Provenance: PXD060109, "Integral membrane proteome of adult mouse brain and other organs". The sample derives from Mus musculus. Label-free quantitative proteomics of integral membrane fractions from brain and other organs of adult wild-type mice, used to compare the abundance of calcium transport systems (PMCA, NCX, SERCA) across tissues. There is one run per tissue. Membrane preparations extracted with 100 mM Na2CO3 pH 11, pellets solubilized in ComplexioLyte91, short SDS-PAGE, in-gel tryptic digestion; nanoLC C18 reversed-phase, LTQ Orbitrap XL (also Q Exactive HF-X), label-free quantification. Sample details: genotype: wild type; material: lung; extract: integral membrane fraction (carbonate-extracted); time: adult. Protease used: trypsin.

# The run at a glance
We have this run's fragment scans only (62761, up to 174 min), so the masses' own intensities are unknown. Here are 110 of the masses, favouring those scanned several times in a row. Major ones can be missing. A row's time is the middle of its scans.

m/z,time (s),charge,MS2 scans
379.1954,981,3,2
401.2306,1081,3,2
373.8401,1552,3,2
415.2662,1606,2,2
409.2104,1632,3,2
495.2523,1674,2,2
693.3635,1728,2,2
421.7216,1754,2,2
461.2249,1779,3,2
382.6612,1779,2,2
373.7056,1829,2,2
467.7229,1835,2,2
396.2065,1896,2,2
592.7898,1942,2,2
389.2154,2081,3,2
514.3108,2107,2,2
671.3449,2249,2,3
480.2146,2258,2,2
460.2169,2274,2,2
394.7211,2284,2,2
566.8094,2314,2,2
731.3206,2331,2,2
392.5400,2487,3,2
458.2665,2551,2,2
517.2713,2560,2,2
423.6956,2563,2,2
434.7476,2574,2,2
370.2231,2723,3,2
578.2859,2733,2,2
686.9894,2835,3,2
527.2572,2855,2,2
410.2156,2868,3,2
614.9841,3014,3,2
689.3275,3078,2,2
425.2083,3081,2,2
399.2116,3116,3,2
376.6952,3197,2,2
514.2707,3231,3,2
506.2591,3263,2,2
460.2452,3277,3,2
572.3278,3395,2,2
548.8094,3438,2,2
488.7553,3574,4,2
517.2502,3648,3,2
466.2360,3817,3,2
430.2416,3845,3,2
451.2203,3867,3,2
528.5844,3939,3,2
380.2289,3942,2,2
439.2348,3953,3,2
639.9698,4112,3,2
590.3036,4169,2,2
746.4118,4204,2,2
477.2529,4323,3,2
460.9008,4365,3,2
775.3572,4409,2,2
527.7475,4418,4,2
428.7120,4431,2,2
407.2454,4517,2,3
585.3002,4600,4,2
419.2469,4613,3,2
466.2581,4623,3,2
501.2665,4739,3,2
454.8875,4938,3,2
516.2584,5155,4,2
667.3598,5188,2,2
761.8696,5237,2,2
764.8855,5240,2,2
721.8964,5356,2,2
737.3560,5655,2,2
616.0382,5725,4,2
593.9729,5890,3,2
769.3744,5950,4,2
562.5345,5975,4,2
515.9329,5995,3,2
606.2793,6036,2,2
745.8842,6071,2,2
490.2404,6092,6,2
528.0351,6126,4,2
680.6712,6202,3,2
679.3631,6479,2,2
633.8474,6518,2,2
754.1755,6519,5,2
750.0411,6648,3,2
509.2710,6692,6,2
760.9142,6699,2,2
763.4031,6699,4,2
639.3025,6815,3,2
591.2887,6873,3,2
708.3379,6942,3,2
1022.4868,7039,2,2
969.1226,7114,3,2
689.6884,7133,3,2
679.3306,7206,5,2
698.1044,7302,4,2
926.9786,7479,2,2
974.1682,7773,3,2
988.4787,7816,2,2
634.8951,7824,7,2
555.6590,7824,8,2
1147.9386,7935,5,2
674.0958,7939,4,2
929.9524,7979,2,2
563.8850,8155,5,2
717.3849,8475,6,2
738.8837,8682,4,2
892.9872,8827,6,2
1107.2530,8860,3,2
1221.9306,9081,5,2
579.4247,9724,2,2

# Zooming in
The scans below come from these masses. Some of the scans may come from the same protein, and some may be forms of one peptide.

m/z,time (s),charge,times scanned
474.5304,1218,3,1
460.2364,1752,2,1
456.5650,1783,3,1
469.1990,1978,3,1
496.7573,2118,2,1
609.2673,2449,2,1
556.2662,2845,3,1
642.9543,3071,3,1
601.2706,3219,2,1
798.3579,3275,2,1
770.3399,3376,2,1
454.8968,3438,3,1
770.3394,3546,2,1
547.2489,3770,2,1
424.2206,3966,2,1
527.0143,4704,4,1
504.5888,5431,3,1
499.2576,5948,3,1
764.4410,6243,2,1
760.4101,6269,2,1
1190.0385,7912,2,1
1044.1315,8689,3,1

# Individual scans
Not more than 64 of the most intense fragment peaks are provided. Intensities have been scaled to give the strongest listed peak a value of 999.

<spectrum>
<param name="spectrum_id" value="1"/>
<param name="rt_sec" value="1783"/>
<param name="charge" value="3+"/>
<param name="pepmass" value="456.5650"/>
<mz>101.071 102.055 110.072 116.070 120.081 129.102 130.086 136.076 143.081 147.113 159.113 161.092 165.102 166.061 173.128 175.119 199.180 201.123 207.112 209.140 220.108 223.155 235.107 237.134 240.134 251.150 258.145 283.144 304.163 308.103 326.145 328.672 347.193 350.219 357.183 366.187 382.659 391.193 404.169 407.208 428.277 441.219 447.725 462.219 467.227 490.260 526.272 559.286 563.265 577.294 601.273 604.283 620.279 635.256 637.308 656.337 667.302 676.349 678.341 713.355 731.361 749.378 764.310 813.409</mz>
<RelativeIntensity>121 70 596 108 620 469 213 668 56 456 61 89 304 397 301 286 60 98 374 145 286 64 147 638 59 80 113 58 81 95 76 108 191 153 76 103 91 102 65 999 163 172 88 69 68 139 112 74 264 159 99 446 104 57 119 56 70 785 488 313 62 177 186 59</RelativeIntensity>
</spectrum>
ID: STHFQLQNHQK
Confidence: 55%
Competing matches: none in contention
Source protein: Retinoic acid-induced protein 3 (Gprc5a, Q8BHL4), if the peptide is right
Ion assignments:
imm Q	101.071
imm H	110.072
imm F	120.081
y1-H2O	129.102
y1-NH3	130.086
y1	147.113
a2	161.092
y2-NH3	258.145
b3	326.145
y4	526.272
b5	601.273
y5-NH3	637.308

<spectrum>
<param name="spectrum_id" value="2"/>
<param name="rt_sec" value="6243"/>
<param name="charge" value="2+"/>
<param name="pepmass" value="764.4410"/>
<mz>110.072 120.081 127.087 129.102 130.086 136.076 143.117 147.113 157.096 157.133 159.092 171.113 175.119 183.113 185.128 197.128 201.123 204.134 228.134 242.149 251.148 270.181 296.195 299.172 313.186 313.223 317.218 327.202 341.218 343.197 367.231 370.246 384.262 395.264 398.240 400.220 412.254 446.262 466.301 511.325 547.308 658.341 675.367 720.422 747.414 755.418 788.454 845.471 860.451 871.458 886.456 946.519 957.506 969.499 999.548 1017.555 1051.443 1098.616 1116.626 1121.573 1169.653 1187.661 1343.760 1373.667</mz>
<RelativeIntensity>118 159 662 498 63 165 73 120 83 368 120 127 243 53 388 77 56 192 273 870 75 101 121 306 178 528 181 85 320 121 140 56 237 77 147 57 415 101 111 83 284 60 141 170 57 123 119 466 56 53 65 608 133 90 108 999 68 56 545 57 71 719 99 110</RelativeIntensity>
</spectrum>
ID: ALGVAVATGLQTELGK
Confidence: 99%
Competing matches: none in contention
Source protein: Sarcoplasmic/endoplasmic reticulum calcium ATPase 3 (Atp2a3, Q64518)
Ion assignments:
y1-H2O	129.102
y1-NH3	130.086
int(LG-CO)	143.117
y1	147.113
int(GV)	157.096
a2	157.133
int(LG)	171.113
b2	185.128
y2	204.134
int(GVA)	228.134
b3	242.149
int(LGV)	270.181
int(GLQ)	299.172
a4	313.223
y3	317.218
int(GVAV)	327.202
b4	341.218
int(LQT)	343.197
a5	384.262
int(TGLQ)	400.220
b5	412.254
y4	446.262
b6	511.325
y5	547.308
y6-NH3	658.341
y6	675.367
y7	788.454
y8	845.471
y9	946.519
y10-H2O	999.548
y10	1017.555
y11-H2O	1098.616
y11	1116.626
y12-H2O	1169.653
y12	1187.661
y14	1343.760

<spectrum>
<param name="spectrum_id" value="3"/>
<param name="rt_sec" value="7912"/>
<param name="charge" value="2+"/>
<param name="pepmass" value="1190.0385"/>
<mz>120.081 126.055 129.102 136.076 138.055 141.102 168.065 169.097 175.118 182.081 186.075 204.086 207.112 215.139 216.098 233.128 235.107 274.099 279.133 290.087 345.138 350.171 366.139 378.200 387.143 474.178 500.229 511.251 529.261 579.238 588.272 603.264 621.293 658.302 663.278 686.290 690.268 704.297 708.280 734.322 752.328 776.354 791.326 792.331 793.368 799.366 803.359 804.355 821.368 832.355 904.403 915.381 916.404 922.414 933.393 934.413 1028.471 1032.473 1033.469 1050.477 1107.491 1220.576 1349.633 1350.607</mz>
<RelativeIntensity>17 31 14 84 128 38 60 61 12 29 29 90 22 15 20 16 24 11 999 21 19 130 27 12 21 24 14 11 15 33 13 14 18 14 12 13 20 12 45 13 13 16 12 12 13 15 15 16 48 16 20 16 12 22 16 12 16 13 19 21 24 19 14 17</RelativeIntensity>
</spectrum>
ID: AYSQEEITQGLEMGDTLYAPY
Confidence: 99%
Competing matches: none in contention
Source protein: Retinoic acid-induced protein 3 (Gprc5a, Q8BHL4)
Ion assignments:
imm Y	136.076
int(AP-CO)	141.102
int(AP)	169.097
y1	182.081
a2	207.112
int(IT)	215.139
int(SQ)	216.098
b2	235.107
y2	279.133
int(SQE)	345.138
y3	350.171
int(TLY)	378.200
b5	579.238
b6-H2O	690.268
b6	708.280
a7	793.368
b7-H2O	803.359
b7	821.368
b8-H2O	904.403
b8	922.414
b9-H2O	1032.473
b9	1050.477
b10	1107.491
b11	1220.576
b12	1349.633

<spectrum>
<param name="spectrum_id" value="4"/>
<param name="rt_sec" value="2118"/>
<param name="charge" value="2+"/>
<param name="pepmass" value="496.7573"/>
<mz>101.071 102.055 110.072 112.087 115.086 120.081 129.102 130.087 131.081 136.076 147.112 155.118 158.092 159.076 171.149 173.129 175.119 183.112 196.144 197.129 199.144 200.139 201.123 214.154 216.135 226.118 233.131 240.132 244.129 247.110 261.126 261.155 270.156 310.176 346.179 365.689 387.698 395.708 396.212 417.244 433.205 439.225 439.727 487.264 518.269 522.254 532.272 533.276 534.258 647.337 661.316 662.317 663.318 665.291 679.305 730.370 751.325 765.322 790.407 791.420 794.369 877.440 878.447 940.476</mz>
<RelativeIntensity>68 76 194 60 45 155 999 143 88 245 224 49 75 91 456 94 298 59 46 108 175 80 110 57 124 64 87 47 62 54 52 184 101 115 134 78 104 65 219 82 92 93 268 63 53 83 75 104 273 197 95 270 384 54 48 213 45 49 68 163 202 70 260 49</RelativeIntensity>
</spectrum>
ID: VVM[Oxidation]ITGDNK
Confidence: 99%
Competing matches: none in contention
Source protein: Sarcoplasmic/endoplasmic reticulum calcium ATPase 3 (Atp2a3, Q64518)
Ion assignments:
y1-H2O	129.102
y1-NH3	130.087
y1	147.112
a2	171.149
b2	199.144
y2-NH3	244.129
y2	261.155
b3	346.179
y4	433.205
y5	534.258
y6	647.337
y7-CH4SO	730.370
y7	794.369

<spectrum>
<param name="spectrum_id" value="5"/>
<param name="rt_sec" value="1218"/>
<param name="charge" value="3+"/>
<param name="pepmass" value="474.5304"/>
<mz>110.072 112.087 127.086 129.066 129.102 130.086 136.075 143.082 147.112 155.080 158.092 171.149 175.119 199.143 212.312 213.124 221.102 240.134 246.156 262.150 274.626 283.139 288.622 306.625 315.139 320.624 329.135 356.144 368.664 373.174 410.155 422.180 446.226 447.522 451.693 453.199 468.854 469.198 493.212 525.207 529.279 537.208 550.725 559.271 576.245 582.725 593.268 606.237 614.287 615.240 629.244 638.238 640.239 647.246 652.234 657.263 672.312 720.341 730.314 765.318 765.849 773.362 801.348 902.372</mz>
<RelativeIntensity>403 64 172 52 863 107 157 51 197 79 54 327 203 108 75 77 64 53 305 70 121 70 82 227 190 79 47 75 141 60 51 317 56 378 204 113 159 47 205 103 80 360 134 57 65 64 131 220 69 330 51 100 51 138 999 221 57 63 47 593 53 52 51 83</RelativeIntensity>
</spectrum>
ID: KEDM[Oxidation]HLDDC[Carbamidomethyl]SR
Confidence: 99%
Competing matches: none in contention
Source protein: Sarcoplasmic/endoplasmic reticulum calcium ATPase 3 (Atp2a3, Q64518)
Ion assignments:
imm H	110.072
imm R-NH3	112.087
y1-NH3	158.092
y1	175.119
b2-H2O	240.134
y2	262.150
b5-NH3²⁺	320.624
b5²⁺	329.135
b3-NH3	356.144
b3	373.174
y3	422.180
y7²⁺	451.693
precursor-CH4SO³⁺	453.199
precursor-NH3³⁺	468.854
y8-CH4SO²⁺	493.212
y8²⁺	525.207
y4	537.208
y9-CH4SO²⁺	550.725
y9²⁺	582.725
b5-CH4SO	593.268
b10-H2O²⁺	615.240
y10-H2O²⁺	638.238
b5-NH3	640.239
y10²⁺	647.246
y5	652.234
b5	657.263
y6	765.318
y7	902.372

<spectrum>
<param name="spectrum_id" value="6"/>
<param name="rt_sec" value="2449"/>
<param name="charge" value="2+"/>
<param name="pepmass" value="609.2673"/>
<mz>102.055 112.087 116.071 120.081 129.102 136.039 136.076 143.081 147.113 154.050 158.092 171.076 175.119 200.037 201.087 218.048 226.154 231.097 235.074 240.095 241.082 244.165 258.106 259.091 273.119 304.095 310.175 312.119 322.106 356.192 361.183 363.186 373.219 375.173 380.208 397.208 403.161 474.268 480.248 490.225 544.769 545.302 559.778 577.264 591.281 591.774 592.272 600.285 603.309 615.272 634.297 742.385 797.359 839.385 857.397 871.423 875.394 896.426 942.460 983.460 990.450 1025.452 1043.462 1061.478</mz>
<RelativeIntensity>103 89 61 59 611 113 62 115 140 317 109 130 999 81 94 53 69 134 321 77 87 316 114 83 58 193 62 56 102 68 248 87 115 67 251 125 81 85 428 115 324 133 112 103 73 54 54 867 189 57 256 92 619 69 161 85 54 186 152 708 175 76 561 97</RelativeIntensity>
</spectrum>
ID: SM[Oxidation]SVYC[Carbamidomethyl]TPTR
Confidence: 99%
Competing matches: none in contention
Source protein: Sarcoplasmic/endoplasmic reticulum calcium ATPase 3 (Atp2a3, Q64518)
Ion assignments:
imm R-NH3	112.087
imm Y	136.076
y1-NH3	158.092
b2-CH4SO	171.076
y1	175.119
b2	235.074
b3-CH4SO	258.106
b3-H2O	304.095
b3	322.106
y3-NH3	356.192
y3	373.219
b4-H2O	403.161
y4	474.268
precursor-CH4SO²⁺	577.264
y5	634.297
y6	797.359
y7	896.426
y8	983.460

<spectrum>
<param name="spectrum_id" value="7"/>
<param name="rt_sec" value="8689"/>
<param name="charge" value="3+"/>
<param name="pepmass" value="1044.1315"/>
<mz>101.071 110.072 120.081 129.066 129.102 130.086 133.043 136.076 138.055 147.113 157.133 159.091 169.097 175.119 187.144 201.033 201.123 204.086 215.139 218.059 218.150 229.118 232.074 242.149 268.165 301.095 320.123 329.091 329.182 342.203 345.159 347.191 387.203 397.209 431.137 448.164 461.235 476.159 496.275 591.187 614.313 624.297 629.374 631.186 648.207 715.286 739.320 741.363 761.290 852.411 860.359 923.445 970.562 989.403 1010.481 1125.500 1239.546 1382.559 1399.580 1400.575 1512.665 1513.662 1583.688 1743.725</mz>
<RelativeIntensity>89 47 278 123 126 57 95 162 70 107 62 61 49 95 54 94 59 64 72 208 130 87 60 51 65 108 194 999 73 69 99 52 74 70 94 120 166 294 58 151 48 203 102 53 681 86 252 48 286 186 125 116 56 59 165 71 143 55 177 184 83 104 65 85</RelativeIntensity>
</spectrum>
ID: C[Carbamidomethyl]GQ[Ammonia-loss]FDGLVELATIC[Carbamidomethyl]ALC[Carbamidomethyl]NDSALDYNEAK
Confidence: 75%
Competing matches: none in contention
Source protein: Sarcoplasmic/endoplasmic reticulum calcium ATPase 3 (Atp2a3, Q64518), if the peptide is right
Ion assignments:
imm F	120.081
y1-H2O	129.102
y1-NH3	130.086
a1	133.043
imm Y	136.076
y1	147.113
int(TI-CO)	187.144
y2-NH3	201.123
int(TI)	215.139
b2	218.059
y2	218.150
int(VE)	229.118
int(C[Carbamidomethyl]A)	232.074
a3	301.095
int(FDG)	320.123
b3	329.091
y3-H2O	329.182
int(LVE)	342.203
int(IC[Carbamidomethyl]A)	345.159
y3	347.191
a4	448.164
y4	461.235
b4	476.159
b5	591.187
y5	624.297
b6-NH3	631.186
b6	648.207
y6	739.320
b7	761.290
y7	852.411
b8	860.359
y8	923.445
b9	989.403
y9	1010.481
y10	1125.500
y11	1239.546
y12-NH3	1382.559
y12	1399.580
y12 13C	1400.575
y13	1512.665
y13 13C	1513.662
y14	1583.688
y15	1743.725

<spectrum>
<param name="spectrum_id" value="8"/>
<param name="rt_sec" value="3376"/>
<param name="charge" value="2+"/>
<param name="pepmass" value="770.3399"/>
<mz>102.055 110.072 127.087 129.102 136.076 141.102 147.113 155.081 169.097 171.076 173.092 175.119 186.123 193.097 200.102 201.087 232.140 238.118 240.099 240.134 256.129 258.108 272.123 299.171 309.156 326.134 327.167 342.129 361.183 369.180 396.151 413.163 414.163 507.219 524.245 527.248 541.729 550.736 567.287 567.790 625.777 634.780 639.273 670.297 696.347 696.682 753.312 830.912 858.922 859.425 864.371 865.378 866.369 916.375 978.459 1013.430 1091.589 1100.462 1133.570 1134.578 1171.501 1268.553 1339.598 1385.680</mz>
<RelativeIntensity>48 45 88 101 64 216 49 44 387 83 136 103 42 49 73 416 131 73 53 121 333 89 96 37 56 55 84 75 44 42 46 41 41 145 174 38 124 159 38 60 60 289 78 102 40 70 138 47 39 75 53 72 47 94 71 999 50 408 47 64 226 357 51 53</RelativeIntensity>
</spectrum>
ID: AQ[Deamidated]APASPYNDYEGR
Confidence: 98%
Competing matches: none in contention
Source protein: Retinoic acid-induced protein 3 (Gprc5a, Q8BHL4)
Ion assignments:
imm E	102.055
imm Y	136.076
int(AP-CO)	141.102
int(AP)	169.097
a2	173.092
y1	175.119
b2	201.087
y2	232.140
int(PAS-H2O)	238.118
int(APA)	240.134
int(PAS)	256.129
b3	272.123
int(APAS)	327.167
y3	361.183
b4	369.180
y8²⁺	507.219
y4	524.245
b6	527.248
y9-H2O²⁺	541.729
y9²⁺	550.736
y11-H2O²⁺	625.777
y11²⁺	634.780
y5	639.273
y12²⁺	670.297
y6	753.312
y7	916.375
y8	1013.430
y9	1100.462
y10	1171.501
y11	1268.553
y12	1339.598

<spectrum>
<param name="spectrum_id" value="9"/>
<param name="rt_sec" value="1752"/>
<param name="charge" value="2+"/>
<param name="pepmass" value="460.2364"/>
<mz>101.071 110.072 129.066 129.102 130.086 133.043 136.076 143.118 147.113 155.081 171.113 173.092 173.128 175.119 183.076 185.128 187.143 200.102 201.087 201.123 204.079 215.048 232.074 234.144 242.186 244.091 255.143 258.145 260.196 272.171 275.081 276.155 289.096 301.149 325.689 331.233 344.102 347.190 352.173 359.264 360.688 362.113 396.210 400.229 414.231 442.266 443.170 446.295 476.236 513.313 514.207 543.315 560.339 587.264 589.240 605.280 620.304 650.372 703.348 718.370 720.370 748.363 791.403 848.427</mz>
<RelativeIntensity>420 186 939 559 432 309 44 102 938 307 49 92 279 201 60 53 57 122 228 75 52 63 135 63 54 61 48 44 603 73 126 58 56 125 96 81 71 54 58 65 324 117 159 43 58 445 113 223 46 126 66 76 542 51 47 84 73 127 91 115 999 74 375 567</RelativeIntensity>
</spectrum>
ID: AGAC[Carbamidomethyl]NSVIK
Confidence: 99%
Competing matches: none in contention
Source protein: Sarcoplasmic/endoplasmic reticulum calcium ATPase 3 (Atp2a3, Q64518)
Ion assignments:
a2	101.071
b2	129.066
y1-H2O	129.102
y1-NH3	130.086
imm C(cam)	133.043
y1	147.113
b3	200.102
int(AC[Carbamidomethyl]-CO)	204.079
int(AC[Carbamidomethyl])	232.074
y2-H2O	242.186
y2	260.196
int(C[Carbamidomethyl]N)	275.081
int(GAC[Carbamidomethyl])	289.096
int(NSV)	301.149
int(C[Carbamidomethyl]NS-H2O)	344.102
y6-NH3²⁺	352.173
y3	359.264
y6²⁺	360.688
int(C[Carbamidomethyl]NS)	362.113
y7²⁺	396.210
int(NSVI)	414.231
y4	446.295
y5-NH3	543.315
y5	560.339
y6-NH3	703.348
y6	720.370
y7	791.403
y8	848.427

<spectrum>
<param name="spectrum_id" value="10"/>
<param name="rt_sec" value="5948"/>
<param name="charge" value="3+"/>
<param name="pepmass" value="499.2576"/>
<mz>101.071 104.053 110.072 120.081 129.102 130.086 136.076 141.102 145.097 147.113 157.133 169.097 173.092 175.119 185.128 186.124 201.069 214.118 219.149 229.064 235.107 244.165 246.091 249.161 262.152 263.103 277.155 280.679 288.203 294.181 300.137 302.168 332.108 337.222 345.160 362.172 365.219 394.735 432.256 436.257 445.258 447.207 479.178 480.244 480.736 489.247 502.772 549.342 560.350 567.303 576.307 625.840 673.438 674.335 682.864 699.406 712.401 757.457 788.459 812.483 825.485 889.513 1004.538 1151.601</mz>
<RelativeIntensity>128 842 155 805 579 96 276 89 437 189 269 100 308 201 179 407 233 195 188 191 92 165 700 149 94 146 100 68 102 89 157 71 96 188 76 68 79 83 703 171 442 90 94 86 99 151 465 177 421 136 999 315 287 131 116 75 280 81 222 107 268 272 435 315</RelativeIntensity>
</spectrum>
ID: MNVFDTDLKGLSR
Confidence: 99%
Competing matches: none in contention
Source protein: Sarcoplasmic/endoplasmic reticulum calcium ATPase 3 (Atp2a3, Q64518)
Ion assignments:
imm M	104.053
imm F	120.081
y1	175.119
int(KG)	186.124
int(NV)	214.118
b2-NH3	229.064
int(FD-CO)	235.107
b2	246.091
y2	262.152
int(FD)	263.103
y5²⁺	280.679
int(DTD)	332.108
y6²⁺	337.222
b3	345.160
int(VFD)	362.172
y7²⁺	394.735
y4	432.256
y8-H2O²⁺	436.257
y8²⁺	445.258
int(FDTD)	479.178
y9²⁺	502.772
y5	560.350
y10-H2O²⁺	567.303
y10²⁺	576.307
y11²⁺	625.840
y6	673.438
y12²⁺	682.864
y7	788.459
y8	889.513
y9	1004.538
y10	1151.601

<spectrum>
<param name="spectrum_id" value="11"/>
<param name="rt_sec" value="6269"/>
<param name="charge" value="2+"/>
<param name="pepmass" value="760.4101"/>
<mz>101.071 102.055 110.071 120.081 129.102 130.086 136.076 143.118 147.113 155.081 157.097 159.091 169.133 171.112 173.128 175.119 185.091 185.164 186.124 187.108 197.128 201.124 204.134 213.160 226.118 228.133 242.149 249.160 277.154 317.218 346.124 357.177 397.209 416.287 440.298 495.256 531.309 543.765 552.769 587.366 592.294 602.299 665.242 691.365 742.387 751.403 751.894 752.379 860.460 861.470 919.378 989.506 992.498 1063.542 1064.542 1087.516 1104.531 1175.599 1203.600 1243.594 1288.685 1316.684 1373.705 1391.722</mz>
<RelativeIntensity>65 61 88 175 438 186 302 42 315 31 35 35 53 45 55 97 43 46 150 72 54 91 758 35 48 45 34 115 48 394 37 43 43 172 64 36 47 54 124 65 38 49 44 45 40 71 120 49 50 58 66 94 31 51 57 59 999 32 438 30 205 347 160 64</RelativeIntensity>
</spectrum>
ID: RLGIFGDTEDVLGK
Confidence: 99%
Competing matches: none in contention
Source protein: Sarcoplasmic/endoplasmic reticulum calcium ATPase 3 (Atp2a3, Q64518)
Ion assignments:
imm E	102.055
imm F	120.081
y1-H2O	129.102
y1-NH3	130.086
int(LG-CO)	143.118
y1	147.113
int(LG)	171.112
int(VL-CO)	185.164
y2-H2O	186.124
y2-NH3	187.108
y2	204.134
int(VL)	213.160
y3	317.218
int(DTE)	346.124
y4	416.287
b4	440.298
b9²⁺	495.256
y5	531.309
b10-H2O²⁺	543.765
b10²⁺	552.769
b5	587.366
b11²⁺	602.299
b7-NH3	742.387
precursor-H2O²⁺	751.403
precursor-NH3²⁺	751.894
b8	860.460
b9	989.506
b10	1104.531
y11-H2O	1175.599
b11	1203.600
a12	1288.685
b12	1316.684
b13	1373.705

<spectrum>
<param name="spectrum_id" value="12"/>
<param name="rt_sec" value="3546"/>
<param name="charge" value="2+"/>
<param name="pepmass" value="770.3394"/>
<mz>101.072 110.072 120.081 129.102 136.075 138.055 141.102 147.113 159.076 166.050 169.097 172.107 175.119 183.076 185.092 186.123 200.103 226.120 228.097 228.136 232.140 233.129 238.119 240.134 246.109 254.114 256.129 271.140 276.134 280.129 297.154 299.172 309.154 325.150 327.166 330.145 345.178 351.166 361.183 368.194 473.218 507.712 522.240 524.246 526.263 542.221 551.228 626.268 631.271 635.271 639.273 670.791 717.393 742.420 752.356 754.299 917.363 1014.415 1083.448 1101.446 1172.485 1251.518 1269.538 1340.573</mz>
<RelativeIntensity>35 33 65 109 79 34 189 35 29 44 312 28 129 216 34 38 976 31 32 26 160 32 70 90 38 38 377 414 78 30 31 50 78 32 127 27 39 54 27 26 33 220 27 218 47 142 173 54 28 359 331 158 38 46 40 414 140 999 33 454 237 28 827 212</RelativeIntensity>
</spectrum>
The same precursor as scan 8, but 3 min later. A modification may sit on another residue here, which would move the fragments between the two sites. Recurring here: scan 8's y1, y2, y3, y4 and y5.
ID: AQAPASPYN[Deamidated]DYEGR
Confidence: 99%
Competing matches: none in contention
Source protein: Retinoic acid-induced protein 3 (Gprc5a, Q8BHL4)
Ion assignments:
imm Q	101.072
imm Y	136.075
int(AP-CO)	141.102
int(AS)	159.076
int(AP)	169.097
a2	172.107
y1	175.119
b2-NH3	183.076
int(SP)	185.092
b2	200.103
y2	232.140
int(PAS-H2O)	238.119
int(APA)	240.134
b3-NH3	254.114
int(PAS)	256.129
b3	271.140
int(QAP)	297.154
int(APAS)	327.166
b4-NH3	351.166
y3	361.183
b4	368.194
y8²⁺	507.712
y4	524.246
b6	526.263
y9-H2O²⁺	542.221
y9²⁺	551.228
y11-H2O²⁺	626.268
int(PASPYN[Deamidated])	631.271
y11²⁺	635.271
y5	639.273
y12²⁺	670.791
y6	754.299
y7	917.363
y8	1014.415
y9	1101.446
y10	1172.485
y11-H2O	1251.518
y11	1269.538
y12	1340.573

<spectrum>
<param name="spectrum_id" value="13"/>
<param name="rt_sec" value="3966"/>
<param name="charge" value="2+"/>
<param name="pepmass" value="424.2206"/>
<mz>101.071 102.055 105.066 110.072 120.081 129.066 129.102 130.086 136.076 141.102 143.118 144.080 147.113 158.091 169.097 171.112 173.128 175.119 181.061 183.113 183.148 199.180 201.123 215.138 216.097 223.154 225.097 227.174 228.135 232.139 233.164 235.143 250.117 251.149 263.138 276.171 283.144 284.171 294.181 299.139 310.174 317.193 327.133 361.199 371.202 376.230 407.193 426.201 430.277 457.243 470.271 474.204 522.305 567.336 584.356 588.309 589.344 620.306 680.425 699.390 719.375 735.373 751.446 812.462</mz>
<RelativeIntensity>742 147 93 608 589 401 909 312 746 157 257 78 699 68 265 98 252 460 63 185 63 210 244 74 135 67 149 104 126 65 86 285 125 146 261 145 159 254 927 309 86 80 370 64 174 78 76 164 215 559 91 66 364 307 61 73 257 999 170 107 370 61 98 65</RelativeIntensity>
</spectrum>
ID: GAVYYFK
Confidence: 99%
Competing matches: none in contention
Source protein: Sarcoplasmic/endoplasmic reticulum calcium ATPase 3 (Atp2a3, Q64518)
Ion assignments:
a2	101.071
imm F	120.081
b2	129.066
y1-H2O	129.102
y1-NH3	130.086
imm Y	136.076
int(AV-CO)	143.118
y1	147.113
int(AV)	171.112
b3	228.135
int(VY-CO)	235.143
int(VY)	263.138
y2-H2O	276.171
y2	294.181
int(YY-CO)	299.139
int(YY)	327.133
int(VYY)	426.201
y3	457.243
int(YYF)	474.204
y4	620.306
y5	719.375

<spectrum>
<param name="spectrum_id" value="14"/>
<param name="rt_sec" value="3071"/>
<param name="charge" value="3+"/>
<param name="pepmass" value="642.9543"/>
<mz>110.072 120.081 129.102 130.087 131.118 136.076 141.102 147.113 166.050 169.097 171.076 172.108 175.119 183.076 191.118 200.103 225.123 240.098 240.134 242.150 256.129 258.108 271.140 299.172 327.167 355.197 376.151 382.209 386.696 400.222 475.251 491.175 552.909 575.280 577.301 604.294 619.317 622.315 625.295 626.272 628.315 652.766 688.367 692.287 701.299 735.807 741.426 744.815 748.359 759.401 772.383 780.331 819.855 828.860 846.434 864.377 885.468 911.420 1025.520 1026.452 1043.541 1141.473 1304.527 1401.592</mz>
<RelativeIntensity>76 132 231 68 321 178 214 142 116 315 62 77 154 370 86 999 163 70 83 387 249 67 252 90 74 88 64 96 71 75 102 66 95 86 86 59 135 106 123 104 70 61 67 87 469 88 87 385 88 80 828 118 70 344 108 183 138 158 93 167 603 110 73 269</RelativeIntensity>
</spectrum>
Against scan 8, the neutral mass is about 387.18 Da heavier. Shifted by that mass: scan 8's y2 to 619.317 (y6 here), y3 to 748.359 (y7 here), y4 to 911.420 (y8 here), y5 to 1026.452 (y9 here).
ID: AQAPASPYN[Deamidated]DYEGRKGDS
Confidence: 99%
Competing matches: none in contention
Source protein: Retinoic acid-induced protein 3 (Gprc5a, Q8BHL4)
Ion assignments:
imm Y	136.076
int(AP-CO)	141.102
int(AP)	169.097
a2	172.108
b2-NH3	183.076
b2	200.103
int(APA)	240.134
int(PAS)	256.129
b3	271.140
int(APAS)	327.167
int(PYN[Deamidated])	376.151
int(PYN[Deamidated]D)	491.175
y15³⁺	552.909
y6	619.317
y11²⁺	652.766
y12-H2O²⁺	692.287
y12²⁺	701.299
y13-H2O²⁺	735.807
y13²⁺	744.815
y7	748.359
y14²⁺	780.331
y15-H2O²⁺	819.855
y15²⁺	828.860
y16²⁺	864.377
y8	911.420
y9	1026.452
y10	1141.473
y11	1304.527
y12	1401.592

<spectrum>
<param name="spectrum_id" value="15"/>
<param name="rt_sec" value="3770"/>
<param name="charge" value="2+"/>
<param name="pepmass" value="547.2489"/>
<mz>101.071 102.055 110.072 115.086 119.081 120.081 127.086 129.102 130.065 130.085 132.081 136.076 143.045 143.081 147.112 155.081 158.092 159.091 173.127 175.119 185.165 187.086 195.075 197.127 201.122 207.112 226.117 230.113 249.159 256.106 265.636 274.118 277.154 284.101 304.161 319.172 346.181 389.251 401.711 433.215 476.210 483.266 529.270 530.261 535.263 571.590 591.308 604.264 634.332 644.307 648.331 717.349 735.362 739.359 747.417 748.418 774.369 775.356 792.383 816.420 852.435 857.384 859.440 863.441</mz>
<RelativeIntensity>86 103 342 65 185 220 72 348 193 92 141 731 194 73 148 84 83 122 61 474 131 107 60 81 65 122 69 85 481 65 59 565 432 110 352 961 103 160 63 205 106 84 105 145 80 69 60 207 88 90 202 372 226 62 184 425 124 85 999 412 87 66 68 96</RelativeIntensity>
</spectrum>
ID: DWGSGSDTLR
Confidence: 99%
Competing matches: none in contention
Source protein: Sarcoplasmic/endoplasmic reticulum calcium ATPase 3 (Atp2a3, Q64518)
Ion assignments:
y1-NH3	158.092
imm W	159.091
y1	175.119
a2	274.118
b2-H2O	284.101
y3	389.251
y5	591.308
y6	648.331
y7-H2O	717.349
y7	735.362
y8-H2O	774.369
y8-NH3	775.356
y8	792.383

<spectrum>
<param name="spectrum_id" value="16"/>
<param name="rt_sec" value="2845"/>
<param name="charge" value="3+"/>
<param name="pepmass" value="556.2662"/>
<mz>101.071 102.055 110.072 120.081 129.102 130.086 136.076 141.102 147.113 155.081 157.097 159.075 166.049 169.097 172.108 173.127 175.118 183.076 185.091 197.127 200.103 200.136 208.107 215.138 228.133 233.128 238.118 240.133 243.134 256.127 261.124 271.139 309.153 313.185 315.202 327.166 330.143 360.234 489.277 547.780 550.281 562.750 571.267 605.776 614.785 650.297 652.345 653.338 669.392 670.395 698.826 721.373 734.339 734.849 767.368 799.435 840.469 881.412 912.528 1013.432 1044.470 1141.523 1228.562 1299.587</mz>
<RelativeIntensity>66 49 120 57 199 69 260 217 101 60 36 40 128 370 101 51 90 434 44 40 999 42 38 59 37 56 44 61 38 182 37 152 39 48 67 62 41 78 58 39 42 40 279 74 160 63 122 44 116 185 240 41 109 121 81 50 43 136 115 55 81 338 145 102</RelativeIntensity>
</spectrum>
Against scan 12, this peptide measures about 127.11 Da heavier. Recurring here: that scan's b2 and b3. Moved by the same mass, divided by the ion's charge: scan 12's y6 to 881.412 (y7 here), y7 to 1044.470 (y8 here), y8 to 1141.523 (y9 here), y8²⁺ to 571.267 (y9²⁺ here), y9 to 1228.562 (y10 here).
ID: AQAPASPYNDYEGRK
Confidence: 99%
Competing matches: none in contention
Source protein: Retinoic acid-induced protein 3 (Gprc5a, Q8BHL4)
Ion assignments:
imm Q	101.071
imm E	102.055
y1-H2O	129.102
y1-NH3	130.086
imm Y	136.076
int(AP-CO)	141.102
y1	147.113
int(SP-CO)	157.097
int(AS)	159.075
int(AP)	169.097
a2	172.108
b2-NH3	183.076
int(SP)	185.091
b2	200.103
int(PY-CO)	233.128
int(PAS-H2O)	238.118
int(APA)	240.133
int(PAS)	256.127
int(PY)	261.124
b3	271.139
int(APAS)	327.166
y3	360.234
y4	489.277
y9-NH3²⁺	562.750
y9²⁺	571.267
y10-H2O²⁺	605.776
y10²⁺	614.785
y11²⁺	650.297
y5	652.345
y12²⁺	698.826
y13²⁺	734.339
y6	767.368
y7	881.412
y8	1044.470
y9	1141.523
y10	1228.562
y11	1299.587

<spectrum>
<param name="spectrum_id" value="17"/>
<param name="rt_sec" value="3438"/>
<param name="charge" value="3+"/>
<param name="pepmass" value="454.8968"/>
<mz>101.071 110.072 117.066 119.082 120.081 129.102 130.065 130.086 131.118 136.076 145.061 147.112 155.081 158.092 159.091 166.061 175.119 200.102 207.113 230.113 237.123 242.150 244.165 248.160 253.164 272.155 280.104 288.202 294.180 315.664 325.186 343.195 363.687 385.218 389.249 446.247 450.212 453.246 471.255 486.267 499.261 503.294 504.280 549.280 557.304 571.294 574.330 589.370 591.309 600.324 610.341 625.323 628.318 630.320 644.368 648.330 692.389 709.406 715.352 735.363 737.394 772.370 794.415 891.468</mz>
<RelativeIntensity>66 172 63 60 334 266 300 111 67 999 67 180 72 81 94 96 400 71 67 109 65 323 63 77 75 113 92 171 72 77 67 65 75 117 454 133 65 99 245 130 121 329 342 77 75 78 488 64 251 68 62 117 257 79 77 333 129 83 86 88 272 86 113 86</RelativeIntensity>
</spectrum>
Compared with scan 15, the neutral mass is about 269.19 Da heavier. Recurring here: scan 15's y1, y3, y5, y6 and y7.
ID: IRDWGSGSDTLR
Confidence: 99%
Competing matches: none in contention
Source protein: Sarcoplasmic/endoplasmic reticulum calcium ATPase 3 (Atp2a3, Q64518)
Ion assignments:
y1-NH3	158.092
imm W	159.091
y1	175.119
b2-NH3	253.164
y2	288.202
y6-H2O²⁺	315.664
b3	385.218
y3	389.249
y4-H2O	486.267
y4	504.280
b4	571.294
y5	591.309
a5	600.324
b5	628.318
y6-H2O	630.320
y6	648.330
b6	715.352
y7	735.363
b7	772.370
Looks chimeric with: IQTQPGYANTLR [z=3] - b2 242.150, b3 343.195, b4 471.255, y4 503.294, y5 574.330, y6 737.394, y7 794.415, y8 891.468

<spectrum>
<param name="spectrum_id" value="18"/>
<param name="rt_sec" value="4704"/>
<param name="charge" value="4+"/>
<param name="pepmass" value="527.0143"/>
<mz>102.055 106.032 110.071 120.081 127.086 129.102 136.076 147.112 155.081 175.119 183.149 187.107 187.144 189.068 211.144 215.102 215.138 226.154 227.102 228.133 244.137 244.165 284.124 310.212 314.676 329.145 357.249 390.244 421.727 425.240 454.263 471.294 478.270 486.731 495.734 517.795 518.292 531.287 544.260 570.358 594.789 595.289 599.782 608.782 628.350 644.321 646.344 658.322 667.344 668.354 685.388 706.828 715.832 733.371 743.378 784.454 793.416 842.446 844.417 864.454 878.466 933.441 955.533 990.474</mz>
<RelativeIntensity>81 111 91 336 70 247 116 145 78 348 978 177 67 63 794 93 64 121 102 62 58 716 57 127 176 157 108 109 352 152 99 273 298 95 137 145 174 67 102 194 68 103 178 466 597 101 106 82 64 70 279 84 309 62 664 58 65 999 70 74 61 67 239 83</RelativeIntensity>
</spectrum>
ID: not identified

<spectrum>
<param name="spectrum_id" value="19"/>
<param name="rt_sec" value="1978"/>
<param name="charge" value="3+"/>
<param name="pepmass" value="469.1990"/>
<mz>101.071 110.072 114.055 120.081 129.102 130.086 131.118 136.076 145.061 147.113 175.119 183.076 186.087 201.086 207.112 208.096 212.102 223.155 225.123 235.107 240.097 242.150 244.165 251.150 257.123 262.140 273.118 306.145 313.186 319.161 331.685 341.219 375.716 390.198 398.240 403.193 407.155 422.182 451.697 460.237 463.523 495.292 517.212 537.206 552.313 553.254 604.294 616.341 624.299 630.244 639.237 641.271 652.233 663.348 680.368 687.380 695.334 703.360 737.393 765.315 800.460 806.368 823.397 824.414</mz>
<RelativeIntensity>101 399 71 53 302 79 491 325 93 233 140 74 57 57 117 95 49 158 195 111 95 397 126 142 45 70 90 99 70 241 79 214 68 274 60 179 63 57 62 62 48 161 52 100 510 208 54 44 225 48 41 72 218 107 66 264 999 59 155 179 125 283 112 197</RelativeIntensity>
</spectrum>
Against scan 5, this peptide measures about 15.99 Da lighter. The peaks in common include that scan's y1, y3, y4, y5, y6 and y7²⁺. Moved by the same mass, divided by the ion's charge: that scan's b5 to 641.271, y8²⁺ to 517.212, y10²⁺ to 639.237.
ID: KEDMHLDDC[Carbamidomethyl]SR
Confidence: 90%
Competing matches: none in contention
Source protein: Sarcoplasmic/endoplasmic reticulum calcium ATPase 3 (Atp2a3, Q64518)
Ion assignments:
imm H	110.072
y1	175.119
y3	422.182
y7²⁺	451.697
precursor-NH3³⁺	463.523
y8²⁺	517.212
y4	537.206
y10-H2O²⁺	630.244
y10²⁺	639.237
b5	641.271
y5	652.233
y6	765.315
Looks chimeric with: LQAAYAGDK [z=2] - y1 147.113, b2 242.150, y2 262.140, b3 313.186, y3 319.161, y4 390.198, y6 624.299, y7 695.334, y8 823.397

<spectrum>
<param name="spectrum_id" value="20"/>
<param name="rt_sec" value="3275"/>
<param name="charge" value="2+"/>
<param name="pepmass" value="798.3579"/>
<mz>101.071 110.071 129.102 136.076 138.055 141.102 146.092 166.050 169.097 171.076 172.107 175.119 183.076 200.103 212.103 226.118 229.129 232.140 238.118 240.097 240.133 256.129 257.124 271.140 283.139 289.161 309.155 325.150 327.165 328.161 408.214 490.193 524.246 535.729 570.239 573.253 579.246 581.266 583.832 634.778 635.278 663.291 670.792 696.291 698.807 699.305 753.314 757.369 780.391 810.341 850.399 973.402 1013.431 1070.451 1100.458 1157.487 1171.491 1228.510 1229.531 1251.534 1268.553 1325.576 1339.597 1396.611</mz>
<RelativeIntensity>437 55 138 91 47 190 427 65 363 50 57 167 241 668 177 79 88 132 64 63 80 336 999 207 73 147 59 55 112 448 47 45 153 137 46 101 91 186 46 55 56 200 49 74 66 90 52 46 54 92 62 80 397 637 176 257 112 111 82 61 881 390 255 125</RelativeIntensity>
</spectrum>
ID: AQAPASPYND[Carbamidomethyl]YEGR
Confidence: 40%
Competing matches: AQAPASPYNDYE[Carbamidomethyl]GR 30%
The site of the modification is ambiguous.
Source protein: Retinoic acid-induced protein 3 (Gprc5a, Q8BHL4), if the peptide is right
Ion assignments (top candidate):
imm Q	101.071
imm Y	136.076
a2	172.107
y1	175.119
b2-NH3	183.076
b2	200.103
y2	232.140
int(PAS-H2O)	238.118
int(APA)	240.133
int(PAS)	256.129
b3	271.140
int(APAS)	327.165
y4	524.246
y8²⁺	535.729
y9-H2O²⁺	570.239
y9²⁺	579.246
y11²⁺	663.291
y5	696.291
y12²⁺	698.807
y12²⁺ 13C	699.305
y6	810.341
y7	973.402
y8	1070.451
y9	1157.487
y10	1228.510
y11	1325.576
y12	1396.611

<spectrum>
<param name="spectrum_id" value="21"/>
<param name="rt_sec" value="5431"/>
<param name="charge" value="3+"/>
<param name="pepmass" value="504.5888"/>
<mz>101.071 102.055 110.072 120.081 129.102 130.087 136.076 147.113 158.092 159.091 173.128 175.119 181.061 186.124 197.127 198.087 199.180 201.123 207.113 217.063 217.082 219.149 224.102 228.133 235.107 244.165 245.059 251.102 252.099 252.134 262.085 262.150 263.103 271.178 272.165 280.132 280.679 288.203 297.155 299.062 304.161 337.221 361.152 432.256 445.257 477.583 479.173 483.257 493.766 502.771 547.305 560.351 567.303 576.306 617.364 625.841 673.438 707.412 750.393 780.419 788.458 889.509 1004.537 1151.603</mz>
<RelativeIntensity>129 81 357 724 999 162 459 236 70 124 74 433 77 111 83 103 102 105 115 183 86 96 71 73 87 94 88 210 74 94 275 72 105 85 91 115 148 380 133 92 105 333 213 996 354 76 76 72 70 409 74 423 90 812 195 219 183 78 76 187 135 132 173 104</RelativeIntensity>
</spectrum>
Compared with scan 10, this peptide measures about 15.99 Da heavier. Recurring here: that scan's y7, y8, y8²⁺, y9, y9²⁺, y10, y10²⁺ and y11²⁺. Moved by the same mass: scan 10's b2 to 262.085, b3 to 361.152.
ID: M[Oxidation]NVFDTDLKGLSR
Confidence: 99%
Competing matches: none in contention
Source protein: Sarcoplasmic/endoplasmic reticulum calcium ATPase 3 (Atp2a3, Q64518)
Ion assignments:
imm F	120.081
y1-NH3	158.092
int(LS-CO)	173.128
y1	175.119
int(KG)	186.124
b2-CH4SO	198.087
int(LS)	201.123
int(DT)	217.082
int(FD-CO)	235.107
b2-NH3	245.059
b2	262.085
y2	262.150
int(FD)	263.103
y5-NH3²⁺	272.165
y5²⁺	280.679
b3-CH4SO	297.155
y6²⁺	337.221
b3	361.152
y4	432.256
y8²⁺	445.257
int(FDTD)	479.173
precursor-CH4SO³⁺	483.257
y9-H2O²⁺	493.766
y9²⁺	502.771
y5	560.351
y10-H2O²⁺	567.303
y10²⁺	576.306
y11²⁺	625.841
y6	673.438
y7	788.458
y8	889.509
y9	1004.537
y10	1151.603

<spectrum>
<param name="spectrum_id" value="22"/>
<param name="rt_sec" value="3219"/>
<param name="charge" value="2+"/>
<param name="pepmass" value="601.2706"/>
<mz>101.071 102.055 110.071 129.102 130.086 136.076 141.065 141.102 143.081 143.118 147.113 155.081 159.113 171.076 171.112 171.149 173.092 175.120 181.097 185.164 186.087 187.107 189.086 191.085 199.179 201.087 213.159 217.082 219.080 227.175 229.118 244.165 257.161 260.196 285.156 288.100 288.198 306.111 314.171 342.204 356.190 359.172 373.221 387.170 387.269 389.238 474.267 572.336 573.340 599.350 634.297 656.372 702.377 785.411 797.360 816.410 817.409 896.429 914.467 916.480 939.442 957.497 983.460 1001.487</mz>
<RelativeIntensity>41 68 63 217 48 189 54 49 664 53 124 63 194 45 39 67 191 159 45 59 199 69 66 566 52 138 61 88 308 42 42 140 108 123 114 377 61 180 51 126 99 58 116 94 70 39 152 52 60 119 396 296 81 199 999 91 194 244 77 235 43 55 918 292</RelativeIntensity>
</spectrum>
Relative to scan 6, this peptide measures about 15.99 Da lighter. The peaks in common include scan 6's y1, y3, y4, y5, y6, y7 and y8. Shifted by that mass: that scan's b2 to 219.080, b3 to 306.111.
ID: SMSVYC[Carbamidomethyl]TPTR
Confidence: 99%
Competing matches: none in contention
Source protein: Sarcoplasmic/endoplasmic reticulum calcium ATPase 3 (Atp2a3, Q64518)
Ion assignments:
imm Y	136.076
int(SV-CO)	159.113
y1	175.120
int(SV)	187.107
a2	191.085
b2	219.080
b3-H2O	288.100
b3	306.111
y3-NH3	356.190
y3	373.221
b4-H2O	387.170
y4	474.267
y5	634.297
y6	797.360
y7	896.429
y8	983.460

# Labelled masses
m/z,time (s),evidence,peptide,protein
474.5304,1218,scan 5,KEDM[Oxidation]HLDDC[Carbamidomethyl]SR,Atp2a3
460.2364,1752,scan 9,AGAC[Carbamidomethyl]NSVIK,Atp2a3
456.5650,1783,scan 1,STHFQLQNHQK (uncertain),"Gprc5a, if the peptide is right"
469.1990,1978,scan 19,KEDMHLDDC[Carbamidomethyl]SR,Atp2a3
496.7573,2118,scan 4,VVM[Oxidation]ITGDNK,Atp2a3
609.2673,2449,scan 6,SM[Oxidation]SVYC[Carbamidomethyl]TPTR,Atp2a3
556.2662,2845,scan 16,AQAPASPYNDYEGRK,Gprc5a
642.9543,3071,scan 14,AQAPASPYN[Deamidated]DYEGRKGDS,Gprc5a
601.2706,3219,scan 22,SMSVYC[Carbamidomethyl]TPTR,Atp2a3
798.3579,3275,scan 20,AQAPASPYND[Carbamidomethyl]YEGR (only a guess),"Gprc5a, if the peptide is right"
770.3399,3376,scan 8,AQ[Deamidated]APASPYNDYEGR,Gprc5a
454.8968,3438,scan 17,IRDWGSGSDTLR,Atp2a3
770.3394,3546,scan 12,AQAPASPYN[Deamidated]DYEGR,Gprc5a
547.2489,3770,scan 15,DWGSGSDTLR,Atp2a3
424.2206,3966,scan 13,GAVYYFK,Atp2a3
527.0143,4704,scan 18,no label,-
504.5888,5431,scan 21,M[Oxidation]NVFDTDLKGLSR,Atp2a3
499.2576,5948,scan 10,MNVFDTDLKGLSR,Atp2a3
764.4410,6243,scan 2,ALGVAVATGLQTELGK,Atp2a3
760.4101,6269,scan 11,RLGIFGDTEDVLGK,Atp2a3
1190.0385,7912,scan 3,AYSQEEITQGLEMGDTLYAPY,Gprc5a
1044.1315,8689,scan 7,C[Carbamidomethyl]GQ[Ammonia-loss]FDGLVELATIC[Carbamidomethyl]ALC[Carbamidomethyl]NDSALDYNEAK (uncertain),"Atp2a3, if the peptide is right"

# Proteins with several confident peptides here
- Scans 2, 4, 5, 6, 9, 10, 11, 13, 15, 17, 19, 21 and 22: 10 peptides of Sarcoplasmic/endoplasmic reticulum calcium ATPase 3 (Atp2a3, Q64518). These scans cover residues 219-234, 291-297, 452-464, 468-476, 493-502, 549-560, 573-583, 621-629 and 638-651 of its 999 residues. Scan 7 may belong here too.
- Scans 3, 8, 12, 14 and 16: 4 peptides of Retinoic acid-induced protein 3 (Gprc5a, Q8BHL4). These scans cover residues 301-321 and 339-356 of its 356 residues. Scans 1 and 20 may belong here too.